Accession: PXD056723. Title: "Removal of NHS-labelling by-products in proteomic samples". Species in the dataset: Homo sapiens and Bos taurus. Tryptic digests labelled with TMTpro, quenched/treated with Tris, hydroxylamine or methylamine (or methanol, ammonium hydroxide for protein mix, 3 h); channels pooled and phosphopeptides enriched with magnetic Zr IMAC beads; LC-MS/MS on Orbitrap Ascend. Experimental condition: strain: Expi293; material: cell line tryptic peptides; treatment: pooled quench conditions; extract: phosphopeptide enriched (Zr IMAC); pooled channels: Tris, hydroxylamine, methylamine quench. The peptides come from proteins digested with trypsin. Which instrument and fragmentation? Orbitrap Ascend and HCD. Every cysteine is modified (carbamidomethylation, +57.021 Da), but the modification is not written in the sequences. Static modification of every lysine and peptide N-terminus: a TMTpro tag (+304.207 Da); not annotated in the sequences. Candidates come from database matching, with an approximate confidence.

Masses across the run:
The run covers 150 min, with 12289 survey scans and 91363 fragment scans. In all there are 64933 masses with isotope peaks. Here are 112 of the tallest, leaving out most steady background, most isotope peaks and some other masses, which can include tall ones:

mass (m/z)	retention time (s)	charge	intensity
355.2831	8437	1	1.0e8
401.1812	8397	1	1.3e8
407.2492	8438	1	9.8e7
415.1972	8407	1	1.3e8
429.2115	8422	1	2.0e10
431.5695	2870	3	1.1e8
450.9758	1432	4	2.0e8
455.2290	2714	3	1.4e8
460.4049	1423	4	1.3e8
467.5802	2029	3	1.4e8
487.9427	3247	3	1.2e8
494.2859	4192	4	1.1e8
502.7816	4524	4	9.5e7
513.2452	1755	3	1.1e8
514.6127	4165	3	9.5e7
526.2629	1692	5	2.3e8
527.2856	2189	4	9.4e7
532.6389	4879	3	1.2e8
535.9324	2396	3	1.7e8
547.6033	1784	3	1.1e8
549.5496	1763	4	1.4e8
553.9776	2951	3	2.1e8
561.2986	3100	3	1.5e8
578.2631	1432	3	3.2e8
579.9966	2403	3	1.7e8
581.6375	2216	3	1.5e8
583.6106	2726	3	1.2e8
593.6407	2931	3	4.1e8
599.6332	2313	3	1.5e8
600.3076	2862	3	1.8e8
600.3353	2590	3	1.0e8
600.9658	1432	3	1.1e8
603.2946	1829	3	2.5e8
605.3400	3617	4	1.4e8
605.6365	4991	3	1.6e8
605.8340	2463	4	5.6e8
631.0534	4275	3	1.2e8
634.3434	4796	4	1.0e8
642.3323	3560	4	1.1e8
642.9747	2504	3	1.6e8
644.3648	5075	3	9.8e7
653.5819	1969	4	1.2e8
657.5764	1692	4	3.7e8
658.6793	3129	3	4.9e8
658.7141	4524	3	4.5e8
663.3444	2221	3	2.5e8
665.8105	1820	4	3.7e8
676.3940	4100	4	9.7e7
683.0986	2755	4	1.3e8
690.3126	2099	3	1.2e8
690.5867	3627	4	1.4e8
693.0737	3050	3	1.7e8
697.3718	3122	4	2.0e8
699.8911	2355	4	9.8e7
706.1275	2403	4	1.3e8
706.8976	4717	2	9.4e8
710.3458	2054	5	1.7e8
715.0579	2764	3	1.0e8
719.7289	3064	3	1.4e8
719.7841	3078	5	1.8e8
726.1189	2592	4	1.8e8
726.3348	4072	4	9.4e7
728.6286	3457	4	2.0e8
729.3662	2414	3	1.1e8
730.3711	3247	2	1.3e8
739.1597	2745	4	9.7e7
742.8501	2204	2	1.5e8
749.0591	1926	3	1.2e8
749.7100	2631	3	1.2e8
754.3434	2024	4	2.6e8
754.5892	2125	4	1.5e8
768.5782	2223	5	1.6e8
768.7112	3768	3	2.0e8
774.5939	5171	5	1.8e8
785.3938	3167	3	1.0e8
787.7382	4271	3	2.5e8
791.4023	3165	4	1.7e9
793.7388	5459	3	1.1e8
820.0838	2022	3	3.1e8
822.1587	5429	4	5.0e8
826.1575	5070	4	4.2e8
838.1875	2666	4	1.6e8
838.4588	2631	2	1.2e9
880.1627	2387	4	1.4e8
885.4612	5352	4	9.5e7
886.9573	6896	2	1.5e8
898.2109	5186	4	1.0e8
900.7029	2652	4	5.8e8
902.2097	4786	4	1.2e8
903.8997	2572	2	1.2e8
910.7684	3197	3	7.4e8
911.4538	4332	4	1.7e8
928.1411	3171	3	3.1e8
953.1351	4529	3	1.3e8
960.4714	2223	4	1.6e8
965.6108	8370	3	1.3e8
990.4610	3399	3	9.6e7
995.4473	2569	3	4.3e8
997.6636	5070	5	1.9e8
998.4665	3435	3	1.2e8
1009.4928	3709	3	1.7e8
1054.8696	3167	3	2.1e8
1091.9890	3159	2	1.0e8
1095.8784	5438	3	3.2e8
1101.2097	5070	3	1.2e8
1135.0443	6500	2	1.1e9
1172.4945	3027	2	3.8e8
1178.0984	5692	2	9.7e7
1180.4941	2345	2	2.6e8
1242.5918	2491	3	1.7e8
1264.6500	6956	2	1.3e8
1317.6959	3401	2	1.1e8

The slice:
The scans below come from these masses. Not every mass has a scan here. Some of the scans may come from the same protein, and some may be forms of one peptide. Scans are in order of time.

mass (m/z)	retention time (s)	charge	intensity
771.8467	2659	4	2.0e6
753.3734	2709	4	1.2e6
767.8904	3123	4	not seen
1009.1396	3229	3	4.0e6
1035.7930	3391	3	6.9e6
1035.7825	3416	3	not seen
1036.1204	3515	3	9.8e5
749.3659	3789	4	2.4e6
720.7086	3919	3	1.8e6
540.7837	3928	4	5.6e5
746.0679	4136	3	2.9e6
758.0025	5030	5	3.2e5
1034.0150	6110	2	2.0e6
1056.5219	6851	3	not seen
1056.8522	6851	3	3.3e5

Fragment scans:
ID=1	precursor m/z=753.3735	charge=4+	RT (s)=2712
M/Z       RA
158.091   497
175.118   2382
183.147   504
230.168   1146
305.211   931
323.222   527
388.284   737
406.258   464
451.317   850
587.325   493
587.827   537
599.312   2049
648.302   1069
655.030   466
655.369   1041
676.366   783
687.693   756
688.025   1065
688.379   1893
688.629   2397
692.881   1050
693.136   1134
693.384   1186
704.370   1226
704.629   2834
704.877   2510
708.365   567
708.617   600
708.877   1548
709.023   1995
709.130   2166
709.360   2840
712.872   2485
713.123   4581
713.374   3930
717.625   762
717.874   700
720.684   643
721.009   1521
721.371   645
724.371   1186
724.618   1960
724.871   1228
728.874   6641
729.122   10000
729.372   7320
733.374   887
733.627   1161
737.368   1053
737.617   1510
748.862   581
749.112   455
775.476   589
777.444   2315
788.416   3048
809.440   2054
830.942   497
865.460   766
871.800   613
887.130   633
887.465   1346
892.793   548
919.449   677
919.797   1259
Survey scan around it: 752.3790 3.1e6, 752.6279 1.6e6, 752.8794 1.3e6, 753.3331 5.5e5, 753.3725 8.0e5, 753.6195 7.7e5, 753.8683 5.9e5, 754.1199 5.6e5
Best match: TQGAGS[Phospho]PRSS[Phospho]PSHTISRPIPM[Oxidation]PIR
P(correct): 45%
Next best: TQGAGS[Phospho]PRS[Phospho]SPSHTISRPIPM[Oxidation]PIR (5%)
Peak identities, taking the likeliest candidate: 158.091 y1-NH3, 175.118 y1, 406.258 b1, 648.302 b10-H3PO4^2, 709.023 y18^3, 709.360 y18^3 isotope, 728.874 parent-H3PO4^4, 729.122 parent-H3PO4^4 isotope, 729.372 parent-H3PO4^4 2nd isotope, 737.368 parent-CH4SO^4, 737.617 parent-CH4SO^4 isotope, 748.862 parent-H2O^4, 749.112 parent-NH3^4, 777.444 y14-CH4SO^2, 788.416 b6-H3PO4, 809.440 y14^2, 887.465 y16-H3PO4^2

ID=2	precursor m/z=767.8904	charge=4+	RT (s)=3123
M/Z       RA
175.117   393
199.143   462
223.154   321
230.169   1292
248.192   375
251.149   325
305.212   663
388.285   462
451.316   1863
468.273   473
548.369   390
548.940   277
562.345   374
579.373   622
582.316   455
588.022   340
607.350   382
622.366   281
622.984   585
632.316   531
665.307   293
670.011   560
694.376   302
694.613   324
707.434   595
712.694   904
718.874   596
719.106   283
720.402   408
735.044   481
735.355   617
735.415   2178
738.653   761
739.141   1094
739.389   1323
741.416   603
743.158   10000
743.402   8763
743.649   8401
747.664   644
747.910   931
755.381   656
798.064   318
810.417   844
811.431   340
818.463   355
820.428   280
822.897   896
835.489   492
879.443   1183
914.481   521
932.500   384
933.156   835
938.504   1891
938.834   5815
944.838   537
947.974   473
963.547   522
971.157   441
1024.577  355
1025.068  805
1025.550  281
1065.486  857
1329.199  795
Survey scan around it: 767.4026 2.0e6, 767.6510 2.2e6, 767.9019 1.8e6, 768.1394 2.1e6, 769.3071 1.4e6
Best match: SFSENGDRS[Phospho]QHLLHLQQQQK
P(correct): 80%
Next best: S[Phospho]FSENGDRSQHLLHLQQQQK (5%)
Peak identities, taking the likeliest candidate: 305.212 tag ion, 451.316 y1, 562.345 y2-NH3, 579.373 y2, 607.350 y7^2, 707.434 y3, 755.381 b4, 818.463 y4-NH3, 822.897 b12-H3PO4^2, 835.489 y4, 879.443 b13-H3PO4^2, 947.974 b14-H3PO4^2, 963.547 y5

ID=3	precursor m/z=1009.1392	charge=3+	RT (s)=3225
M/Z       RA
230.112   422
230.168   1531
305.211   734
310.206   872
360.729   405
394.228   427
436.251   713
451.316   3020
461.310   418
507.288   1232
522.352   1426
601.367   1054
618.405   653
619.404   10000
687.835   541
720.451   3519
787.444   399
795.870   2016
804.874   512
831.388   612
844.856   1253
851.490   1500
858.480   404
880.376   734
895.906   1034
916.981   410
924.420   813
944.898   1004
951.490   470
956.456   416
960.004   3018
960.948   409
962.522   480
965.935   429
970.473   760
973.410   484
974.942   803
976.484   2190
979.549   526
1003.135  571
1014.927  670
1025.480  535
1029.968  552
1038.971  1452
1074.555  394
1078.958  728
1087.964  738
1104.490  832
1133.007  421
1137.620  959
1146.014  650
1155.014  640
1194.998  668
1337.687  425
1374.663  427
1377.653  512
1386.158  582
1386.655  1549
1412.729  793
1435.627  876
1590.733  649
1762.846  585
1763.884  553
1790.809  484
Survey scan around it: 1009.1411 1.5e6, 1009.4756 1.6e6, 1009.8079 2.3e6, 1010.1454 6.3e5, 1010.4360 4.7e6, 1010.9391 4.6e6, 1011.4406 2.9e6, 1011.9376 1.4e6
Best match: RAS[Phospho]WASENGETDAEGTQMTPAK
P(correct): 99%
Peak identities: 230.112 internal TQ, 305.211 tag ion, 310.206 y3^2, 360.729 y4^2, 394.228 b4-H3PO4^2, 451.316 y1, 461.310 b1, 522.352 y2, 601.367 b3-H3PO4, 619.404 y3, 687.835 b10-H3PO4^2, 720.451 y4, 787.444 b4-H3PO4, 795.870 b12-H3PO4^2, 831.388 b13-H3PO4^2, 844.856 b12^2, 851.490 y5, 858.480 b5-H3PO4, 880.376 b13^2, 895.906 b14-H3PO4^2, 924.420 b15-H3PO4^2, 944.898 b14^2, 956.456 b5, 962.522 y6-NH3, 973.410 b15^2, 974.942 b16-H3PO4^2, 976.484 parent-H3PO4^3, 979.549 y6, 1003.135 parent-H2O^3, 1014.927 b16-H2O^2, 1025.480 b6-H2O, 1038.971 b17-H3PO4^2, 1074.555 b7-H3PO4, 1078.958 b17-H2O^2, 1087.964 b17^2, 1104.490 b18-H3PO4^2, 1137.620 y8, 1155.014 b19-H3PO4^2, 1194.998 b19-H2O^2, 1337.687 y10, 1374.663 b10-H3PO4, 1590.733 b12-H3PO4, 1790.809 b14-H3PO4

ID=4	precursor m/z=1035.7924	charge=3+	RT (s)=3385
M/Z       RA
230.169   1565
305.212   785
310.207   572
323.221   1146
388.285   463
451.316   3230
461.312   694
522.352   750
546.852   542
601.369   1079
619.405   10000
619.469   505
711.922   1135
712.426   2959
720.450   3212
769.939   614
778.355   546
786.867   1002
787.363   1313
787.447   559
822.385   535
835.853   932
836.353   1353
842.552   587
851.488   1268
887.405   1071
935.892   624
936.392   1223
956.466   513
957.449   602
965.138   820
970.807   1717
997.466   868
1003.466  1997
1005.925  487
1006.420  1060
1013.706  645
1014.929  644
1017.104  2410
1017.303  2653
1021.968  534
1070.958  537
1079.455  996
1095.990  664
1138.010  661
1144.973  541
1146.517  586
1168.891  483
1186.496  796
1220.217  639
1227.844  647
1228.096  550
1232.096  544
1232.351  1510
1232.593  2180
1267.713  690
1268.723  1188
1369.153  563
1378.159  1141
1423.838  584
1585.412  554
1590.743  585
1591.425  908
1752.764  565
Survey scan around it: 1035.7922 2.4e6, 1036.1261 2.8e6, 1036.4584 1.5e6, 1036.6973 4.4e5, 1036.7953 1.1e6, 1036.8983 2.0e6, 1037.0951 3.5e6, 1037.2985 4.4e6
Relative to scan 3, this peptide measures about 79.96 Da heavier. Shared peaks include scan 3's b1, b5, y1, y2, y3, y3^2, y4 and y5.
Best match: RAS[Phospho]WAS[Phospho]ENGETDAEGTQMTPAK
P(correct): 75%
Next best: RAS[Phospho]WASENGET[Phospho]DAEGTQMTPAK (20%)
Peak identities, taking the likeliest candidate: 305.212 tag ion, 310.207 y3^2, 451.316 y1, 461.312 b1, 522.352 y2, 601.369 b3-H3PO4, 619.405 y3, 720.450 y4, 787.447 b4-H3PO4, 835.853 b12-H3PO4^2, 836.353 b12-H3PO4^2 isotope, 851.488 y5, 935.892 b14-H3PO4^2, 936.392 b14-H3PO4^2 isotope, 956.466 b5, 1014.929 b16-H3PO4^2

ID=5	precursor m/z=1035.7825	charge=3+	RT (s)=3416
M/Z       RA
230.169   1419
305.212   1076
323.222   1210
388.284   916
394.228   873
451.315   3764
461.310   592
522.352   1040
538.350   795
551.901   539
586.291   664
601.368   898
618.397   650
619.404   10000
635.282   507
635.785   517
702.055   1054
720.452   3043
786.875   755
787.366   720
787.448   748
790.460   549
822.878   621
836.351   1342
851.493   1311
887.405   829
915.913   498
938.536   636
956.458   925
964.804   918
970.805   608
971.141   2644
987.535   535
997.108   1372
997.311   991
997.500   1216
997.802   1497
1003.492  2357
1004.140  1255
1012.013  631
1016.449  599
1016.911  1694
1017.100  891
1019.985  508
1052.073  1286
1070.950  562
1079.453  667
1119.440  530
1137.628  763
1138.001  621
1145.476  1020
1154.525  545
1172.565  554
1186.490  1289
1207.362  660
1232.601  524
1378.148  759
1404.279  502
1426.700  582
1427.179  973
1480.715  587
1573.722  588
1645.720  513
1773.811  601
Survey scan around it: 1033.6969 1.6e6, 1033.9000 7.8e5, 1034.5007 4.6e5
Against scan 3, the neutral mass is about 79.93 Da heavier. Recurring here: that scan's b1, b5, y1, y2, y3, y4 and y5.
Best match: RAS[Phospho]WAS[Phospho]ENGETDAEGTQMTPAK
P(correct): 75%
Next best: RAS[Phospho]WASENGET[Phospho]DAEGTQMTPAK (15%)
Peak identities, taking the likeliest candidate: 305.212 tag ion, 394.228 b4-H3PO4^2, 451.315 y1, 461.310 b1, 522.352 y2, 601.368 b3-H3PO4, 619.404 y3, 720.452 y4, 787.448 b4-H3PO4, 851.493 y5, 956.458 b5, 1154.525 b7-H3PO4

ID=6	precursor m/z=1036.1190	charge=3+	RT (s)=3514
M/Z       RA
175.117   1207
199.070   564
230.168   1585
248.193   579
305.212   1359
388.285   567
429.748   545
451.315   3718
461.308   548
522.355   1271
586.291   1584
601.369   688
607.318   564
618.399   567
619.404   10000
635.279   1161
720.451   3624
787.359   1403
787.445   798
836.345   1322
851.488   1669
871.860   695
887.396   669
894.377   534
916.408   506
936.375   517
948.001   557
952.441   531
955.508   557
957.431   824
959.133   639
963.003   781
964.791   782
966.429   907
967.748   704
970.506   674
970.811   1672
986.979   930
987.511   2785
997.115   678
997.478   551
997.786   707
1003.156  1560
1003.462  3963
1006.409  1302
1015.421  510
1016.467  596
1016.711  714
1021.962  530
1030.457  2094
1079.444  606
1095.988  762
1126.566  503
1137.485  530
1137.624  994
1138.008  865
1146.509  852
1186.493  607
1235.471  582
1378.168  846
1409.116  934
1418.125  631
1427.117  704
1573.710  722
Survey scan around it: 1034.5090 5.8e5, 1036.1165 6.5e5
Compared with scan 3, the neutral mass is about 80.94 Da heavier. Recurring here: scan 3's b1, y1, y2, y3, y4 and y5.
Best match: RAS[Phospho]WASEN[Deamidated]GETDAEGT[Phospho]QMTPAK
P(correct): 55%
Next best: RAS[Phospho]WAS[Phospho]ENGETDAEGTQMTPAK isolated at M+1 (30%)
Peak identities, taking the likeliest candidate: 305.212 tag ion, 429.748 b5-H3PO4^2, 451.315 y1, 461.308 b1, 522.355 y2, 601.369 b3-H3PO4, 619.404 y3, 635.279 b8-H2O^2, 720.451 y4, 787.445 b4-H3PO4, 836.345 b12-H2O^2, 851.488 y5, 871.860 b13-H2O^2, 936.375 b14-H2O^2, 1003.462 parent-H3PO4^3, 1015.421 b16-H3PO4^2, 1079.444 b17-H3PO4^2, 1235.471 b19-H2O^2

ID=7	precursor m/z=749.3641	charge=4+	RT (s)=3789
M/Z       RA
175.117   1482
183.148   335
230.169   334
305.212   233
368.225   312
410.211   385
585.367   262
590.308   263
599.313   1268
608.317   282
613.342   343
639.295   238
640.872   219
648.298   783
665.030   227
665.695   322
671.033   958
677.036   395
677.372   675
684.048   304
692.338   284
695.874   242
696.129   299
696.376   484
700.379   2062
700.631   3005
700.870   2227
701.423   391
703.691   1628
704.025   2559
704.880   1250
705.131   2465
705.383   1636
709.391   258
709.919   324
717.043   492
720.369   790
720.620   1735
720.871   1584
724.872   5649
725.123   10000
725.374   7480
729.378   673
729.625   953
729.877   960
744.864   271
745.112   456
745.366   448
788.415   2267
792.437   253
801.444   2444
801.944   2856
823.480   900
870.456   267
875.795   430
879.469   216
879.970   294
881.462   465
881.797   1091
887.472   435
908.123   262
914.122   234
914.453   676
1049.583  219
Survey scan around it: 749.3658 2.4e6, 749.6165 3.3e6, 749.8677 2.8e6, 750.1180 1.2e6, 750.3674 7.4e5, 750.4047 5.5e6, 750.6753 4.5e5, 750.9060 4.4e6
Best match: TQGAGS[Phospho]PRSS[Phospho]PSHTISRPIPMPIR
P(correct): 60%
Next best: T[Phospho]QGAGSPRSS[Phospho]PSHTISRPIPMPIR (15%); TQGAGS[Phospho]PRS[Phospho]SPSHTISRPIPMPIR (5%)
Peak identities, taking the likeliest candidate: 175.117 y1, 305.212 tag ion, 368.225 y3-NH3, 613.342 y5, 640.872 y11^2, 648.298 b10-H3PO4^2, 703.691 y18^3, 704.025 y18^3 isotope, 724.872 parent-H3PO4^4, 725.123 parent-H3PO4^4 isotope, 725.374 parent-H3PO4^4 2nd isotope, 744.864 parent-H2O^4, 745.112 parent-NH3^4, 745.366 parent-NH3^4 isotope, 788.415 b6-H3PO4, 792.437 y14-H2O^2, 801.444 y14^2, 801.944 y14^2 isotope, 823.480 y7, 879.469 y16-H3PO4^2, 879.970 y16-H3PO4^2 isotope, 1049.583 y9-NH3

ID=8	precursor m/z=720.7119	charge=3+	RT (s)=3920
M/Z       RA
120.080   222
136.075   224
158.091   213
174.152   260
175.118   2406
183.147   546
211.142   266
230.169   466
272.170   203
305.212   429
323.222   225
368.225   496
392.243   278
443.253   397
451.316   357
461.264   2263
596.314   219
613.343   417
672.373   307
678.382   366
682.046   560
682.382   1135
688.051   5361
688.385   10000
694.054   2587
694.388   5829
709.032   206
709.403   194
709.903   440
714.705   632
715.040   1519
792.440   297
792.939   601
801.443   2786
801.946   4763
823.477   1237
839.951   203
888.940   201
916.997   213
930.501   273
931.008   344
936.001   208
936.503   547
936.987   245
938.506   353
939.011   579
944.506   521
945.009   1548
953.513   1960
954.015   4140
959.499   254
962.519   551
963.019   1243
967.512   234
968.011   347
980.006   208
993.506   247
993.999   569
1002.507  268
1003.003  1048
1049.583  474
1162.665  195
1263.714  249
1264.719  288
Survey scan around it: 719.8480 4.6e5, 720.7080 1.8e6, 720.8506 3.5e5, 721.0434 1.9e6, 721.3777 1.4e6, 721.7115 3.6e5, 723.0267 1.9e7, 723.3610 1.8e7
Best match: SS[Phospho]PSHTISRPIPMPIR
P(correct): 85%
Peak identities: 158.091 y1-NH3, 175.118 y1, 305.212 tag ion, 368.225 y3-NH3, 392.243 b1, 461.264 b2-H3PO4, 596.314 y5-NH3, 613.343 y5, 688.051 parent-H3PO4^3, 688.385 parent-H3PO4^3 isotope, 709.403 y12^2, 714.705 parent-H2O^3, 715.040 parent-NH3^3, 792.440 y14-H2O^2, 792.939 y14-NH3^2, 801.443 y14^2, 801.946 y14^2 isotope, 823.477 y7, 993.506 b15^2, 993.999 b15^2 isotope, 1049.583 y9-NH3, 1162.665 y10-NH3, 1263.714 y11-NH3, 1264.719 y11-NH3 isotope

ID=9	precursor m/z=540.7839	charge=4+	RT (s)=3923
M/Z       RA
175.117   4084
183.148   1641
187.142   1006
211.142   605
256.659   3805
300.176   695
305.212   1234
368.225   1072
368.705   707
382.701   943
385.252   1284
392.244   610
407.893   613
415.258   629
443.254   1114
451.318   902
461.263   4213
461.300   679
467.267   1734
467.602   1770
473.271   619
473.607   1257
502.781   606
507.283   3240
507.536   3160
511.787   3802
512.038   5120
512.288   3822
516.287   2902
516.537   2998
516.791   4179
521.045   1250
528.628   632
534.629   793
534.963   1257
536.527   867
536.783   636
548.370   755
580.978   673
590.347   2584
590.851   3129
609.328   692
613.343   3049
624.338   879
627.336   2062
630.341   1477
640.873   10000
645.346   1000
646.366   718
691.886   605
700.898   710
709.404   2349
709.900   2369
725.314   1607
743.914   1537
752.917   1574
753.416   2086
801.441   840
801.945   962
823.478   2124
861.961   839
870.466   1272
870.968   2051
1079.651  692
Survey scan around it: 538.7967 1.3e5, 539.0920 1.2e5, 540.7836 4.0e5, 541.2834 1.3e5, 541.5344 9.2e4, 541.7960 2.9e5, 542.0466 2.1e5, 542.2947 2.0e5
Same neutral mass as scan 8, at another charge and at about the same time. Shared peaks include that scan's b1, y1, y5, y7, y12^2 and y14^2.
Best match: SS[Phospho]PSHTISRPIPMPIR
P(correct): 98%
Peak identities: 175.117 y1, 305.212 tag ion, 368.225 y3-NH3, 385.252 y3, 392.244 b1, 461.263 b2-H3PO4, 473.271 y12^3, 516.287 y4, 534.629 y14^3, 534.963 y14^3 isotope, 536.527 parent-NH3^4, 590.347 y10^2, 590.851 y10^2 isotope, 613.343 y5, 640.873 y11^2, 645.346 b4-H3PO4, 709.404 y12^2, 709.900 y12^2 isotope, 725.314 b4-H2O, 743.914 y13-H2O^2, 752.917 y13^2, 753.416 y13^2 isotope, 801.441 y14^2, 801.945 y14^2 isotope, 823.478 y7

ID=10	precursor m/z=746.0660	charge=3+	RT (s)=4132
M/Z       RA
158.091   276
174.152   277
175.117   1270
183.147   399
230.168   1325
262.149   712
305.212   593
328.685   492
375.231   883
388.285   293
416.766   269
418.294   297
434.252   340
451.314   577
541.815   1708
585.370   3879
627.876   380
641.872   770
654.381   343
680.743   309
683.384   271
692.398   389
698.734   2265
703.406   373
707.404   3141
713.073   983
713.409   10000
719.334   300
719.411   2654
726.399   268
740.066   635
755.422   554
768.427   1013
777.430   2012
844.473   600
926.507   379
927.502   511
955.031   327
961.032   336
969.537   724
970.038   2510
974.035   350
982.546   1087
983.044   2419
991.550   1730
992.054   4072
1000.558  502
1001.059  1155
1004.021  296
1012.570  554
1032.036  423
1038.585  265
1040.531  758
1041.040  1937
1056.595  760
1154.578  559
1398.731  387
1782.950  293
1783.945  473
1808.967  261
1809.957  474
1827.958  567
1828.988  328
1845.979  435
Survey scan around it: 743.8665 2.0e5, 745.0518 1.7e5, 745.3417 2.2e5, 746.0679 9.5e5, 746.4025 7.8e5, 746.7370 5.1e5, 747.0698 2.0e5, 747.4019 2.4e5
Best match: EKTDSLTTS[Phospho]PILSR
P(correct): 95%
Peak identities: 158.091 y1-NH3, 175.117 y1, 262.149 y2, 305.212 tag ion, 375.231 y3, 434.252 b1, 541.815 b4^2, 585.370 y5, 641.872 b6^2, 654.381 y6-H3PO4, 683.384 b7-H2O^2, 692.398 b7^2, 713.409 parent-H3PO4^3, 740.066 parent-H2O^3, 777.430 b9-H3PO4^2, 982.546 b13-H3PO4^2, 983.044 b13-H3PO4^2 isotope, 1056.595 y10-H3PO4, 1154.578 y10

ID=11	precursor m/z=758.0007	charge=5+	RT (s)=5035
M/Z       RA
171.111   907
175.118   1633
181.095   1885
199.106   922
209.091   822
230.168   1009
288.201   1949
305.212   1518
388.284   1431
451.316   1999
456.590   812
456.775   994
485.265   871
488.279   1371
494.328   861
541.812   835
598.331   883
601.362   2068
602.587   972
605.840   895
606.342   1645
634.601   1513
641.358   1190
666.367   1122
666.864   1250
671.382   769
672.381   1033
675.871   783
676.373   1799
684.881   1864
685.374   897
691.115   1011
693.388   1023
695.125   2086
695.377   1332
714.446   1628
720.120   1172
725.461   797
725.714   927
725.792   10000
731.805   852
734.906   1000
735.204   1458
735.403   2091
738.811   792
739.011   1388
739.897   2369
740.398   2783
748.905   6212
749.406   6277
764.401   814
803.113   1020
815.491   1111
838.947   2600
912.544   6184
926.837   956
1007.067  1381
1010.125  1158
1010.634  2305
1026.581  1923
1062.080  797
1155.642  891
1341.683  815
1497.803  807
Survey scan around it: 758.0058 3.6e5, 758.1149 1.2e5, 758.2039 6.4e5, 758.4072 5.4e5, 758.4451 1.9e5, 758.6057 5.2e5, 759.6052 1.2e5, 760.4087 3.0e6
Best match: LRLEHEQASQPT[Phospho]PEKAQQNPTLLAELR
P(correct): 70%
Next best: LRLEHEQAS[Phospho]QPTPEKAQQNPTLLAELR (25%)
Peak identities, taking the likeliest candidate: 175.118 y1, 288.201 y2, 305.212 tag ion, 456.775 y8^2, 488.279 y4, 541.812 b6^2, 601.362 y5, 605.840 b7^2, 641.358 b8^2, 671.382 y15^3, 675.871 b9-H2O^2, 684.881 b9^2, 714.446 y6, 739.897 b10-H2O^2, 740.398 b10-NH3^2, 748.905 b10^2, 749.406 b10^2 isotope, 815.491 y7, 838.947 b12-H3PO4^2, 912.544 y8, 1026.581 y9

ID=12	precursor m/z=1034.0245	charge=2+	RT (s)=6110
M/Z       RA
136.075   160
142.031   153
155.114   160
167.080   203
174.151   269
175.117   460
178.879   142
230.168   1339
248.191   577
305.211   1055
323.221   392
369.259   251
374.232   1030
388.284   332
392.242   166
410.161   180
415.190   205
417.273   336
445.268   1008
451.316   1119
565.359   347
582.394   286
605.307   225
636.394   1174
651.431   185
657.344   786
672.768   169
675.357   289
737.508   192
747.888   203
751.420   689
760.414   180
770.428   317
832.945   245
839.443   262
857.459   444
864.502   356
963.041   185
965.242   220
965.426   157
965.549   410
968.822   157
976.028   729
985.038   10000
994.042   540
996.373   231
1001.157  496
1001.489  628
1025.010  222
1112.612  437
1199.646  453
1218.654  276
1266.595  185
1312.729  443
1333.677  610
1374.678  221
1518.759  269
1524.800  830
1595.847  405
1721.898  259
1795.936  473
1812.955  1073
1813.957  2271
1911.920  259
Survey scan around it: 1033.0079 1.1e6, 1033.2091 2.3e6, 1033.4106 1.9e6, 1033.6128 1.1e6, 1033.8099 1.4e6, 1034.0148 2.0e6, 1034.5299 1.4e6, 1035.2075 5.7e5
Best match: S[Phospho]APDISFTIDANK
P(correct): 99%
Peak identities: 305.211 tag ion, 445.268 b2-H3PO4, 451.316 y1, 565.359 y2, 636.394 y3, 657.344 b4-H3PO4, 751.420 y4, 770.428 b5-H3PO4, 857.459 b6-H3PO4, 864.502 y5, 965.549 y6, 985.038 parent-H3PO4^2, 1112.612 y7, 1199.646 y8, 1218.654 b9-H3PO4, 1312.729 y9, 1333.677 b10-H3PO4, 1518.759 b12-H3PO4, 1524.800 y11, 1595.847 y12

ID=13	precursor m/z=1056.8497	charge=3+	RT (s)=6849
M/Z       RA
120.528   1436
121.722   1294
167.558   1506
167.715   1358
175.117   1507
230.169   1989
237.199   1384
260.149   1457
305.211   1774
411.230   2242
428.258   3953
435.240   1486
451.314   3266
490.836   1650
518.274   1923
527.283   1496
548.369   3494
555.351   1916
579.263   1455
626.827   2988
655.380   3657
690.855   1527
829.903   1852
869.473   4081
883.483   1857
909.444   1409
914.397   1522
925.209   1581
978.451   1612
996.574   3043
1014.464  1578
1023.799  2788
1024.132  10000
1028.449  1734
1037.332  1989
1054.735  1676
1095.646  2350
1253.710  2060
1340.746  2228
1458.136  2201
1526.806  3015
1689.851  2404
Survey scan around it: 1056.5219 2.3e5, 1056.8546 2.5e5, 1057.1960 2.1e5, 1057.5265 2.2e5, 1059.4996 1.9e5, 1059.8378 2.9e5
Best match: LHSSAS[Phospho]PSAQQYDASSAVLLDNLPGVR isolated at M+1
P(correct): 65%
Next best: LHSS[Phospho]ASPSAQQYDASSAVLLDNLPGVR isolated at M+1 (15%); LHS[Phospho]SASPSAQQYDASSAVLLDNLPGVR isolated at M+1 (15%)
Peak identities, taking the likeliest candidate: 175.117 y1, 305.211 tag ion, 411.230 y4-NH3, 428.258 y4, 435.240 b6-H3PO4^2, 527.283 b8-H3PO4^2, 555.351 b2, 626.827 b10-H3PO4^2, 655.380 y6, 690.855 b11-H3PO4^2, 829.903 b13-H3PO4^2, 869.473 b6-H3PO4, 883.483 y8, 914.397 b14^2, 996.574 y9, 1028.449 b17-NH3^2, 1095.646 y10, 1253.710 y12, 1340.746 y13, 1526.806 y15, 1689.851 y16

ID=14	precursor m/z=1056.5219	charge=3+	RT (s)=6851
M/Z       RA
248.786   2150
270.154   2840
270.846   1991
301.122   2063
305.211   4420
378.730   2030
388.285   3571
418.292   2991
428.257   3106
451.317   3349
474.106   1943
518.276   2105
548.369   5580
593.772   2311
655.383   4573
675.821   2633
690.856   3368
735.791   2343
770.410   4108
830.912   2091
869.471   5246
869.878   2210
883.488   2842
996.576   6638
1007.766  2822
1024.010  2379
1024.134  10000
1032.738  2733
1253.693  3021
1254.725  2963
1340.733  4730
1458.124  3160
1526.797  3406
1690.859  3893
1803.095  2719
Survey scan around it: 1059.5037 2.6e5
Best match: LHSSAS[Phospho]PSAQQYDASSAVLLDNLPGVR
P(correct): 55%
Next best: LHS[Phospho]SASPSAQQYDASSAVLLDNLPGVR (15%); LHSS[Phospho]ASPSAQQYDASSAVLLDNLPGVR (10%)
Peak identities, taking the likeliest candidate: 305.211 tag ion, 418.292 b1, 428.257 y4, 655.383 y6, 675.821 b10^2, 690.856 b11-H3PO4^2, 770.410 y7, 869.471 b6-H3PO4, 869.878 b13-H2O^2, 883.488 y8, 996.576 y9, 1253.693 y12, 1340.733 y13, 1526.797 y15

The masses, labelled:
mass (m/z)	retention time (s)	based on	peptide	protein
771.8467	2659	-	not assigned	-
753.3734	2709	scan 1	TQGAGS[Phospho]PRSS[Phospho]PSHTISRPIPM[Oxidation]PIR (only a guess)	DTNA, if the peptide is right
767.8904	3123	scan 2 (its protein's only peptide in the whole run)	SFSENGDRS[Phospho]QHLLHLQQQQK (site uncertain)	ZFP36L2 (rests on one peptide)
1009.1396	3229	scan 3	RAS[Phospho]WASENGETDAEGTQMTPAK	GTF3C1
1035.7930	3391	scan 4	RAS[Phospho]WAS[Phospho]ENGETDAEGTQMTPAK (site uncertain)	GTF3C1
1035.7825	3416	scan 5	RAS[Phospho]WAS[Phospho]ENGETDAEGTQMTPAK (site uncertain)	GTF3C1
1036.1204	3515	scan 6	RAS[Phospho]WASEN[Deamidated]GETDAEGT[Phospho]QMTPAK (modification uncertain)	GTF3C1
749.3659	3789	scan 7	TQGAGS[Phospho]PRSS[Phospho]PSHTISRPIPMPIR (uncertain)	DTNA, if the peptide is right
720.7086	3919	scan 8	SS[Phospho]PSHTISRPIPMPIR	DTNA
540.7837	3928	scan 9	SS[Phospho]PSHTISRPIPMPIR	DTNA
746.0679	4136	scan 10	EKTDSLTTS[Phospho]PILSR	INTU
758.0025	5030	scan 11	LRLEHEQASQPT[Phospho]PEKAQQNPTLLAELR (site uncertain)	DTNA (or a close relative)
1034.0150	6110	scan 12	S[Phospho]APDISFTIDANK	DTNA
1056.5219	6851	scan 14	LHSSAS[Phospho]PSAQQYDASSAVLLDNLPGVR (site uncertain)	INTU
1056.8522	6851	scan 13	LHSSAS[Phospho]PSAQQYDASSAVLLDNLPGVR isolated at M+1 (site uncertain)	INTU

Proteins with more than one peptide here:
- Scans 8, 9, 11 and 12: 3 peptides of Dystrobrevin alpha (DTNA, Q9Y4J8). These scans cover residues 458-470, 493-519 and 563-578 of its 743 residues. 1 of the peptides could also come from a close relative. Scans 1 and 7 may belong here too.
- Scans 10, 13 and 14: 2 peptides of Protein inturned (INTU, Q9ULD6). These scans cover residues 448-474 and 666-679 of its 942 residues.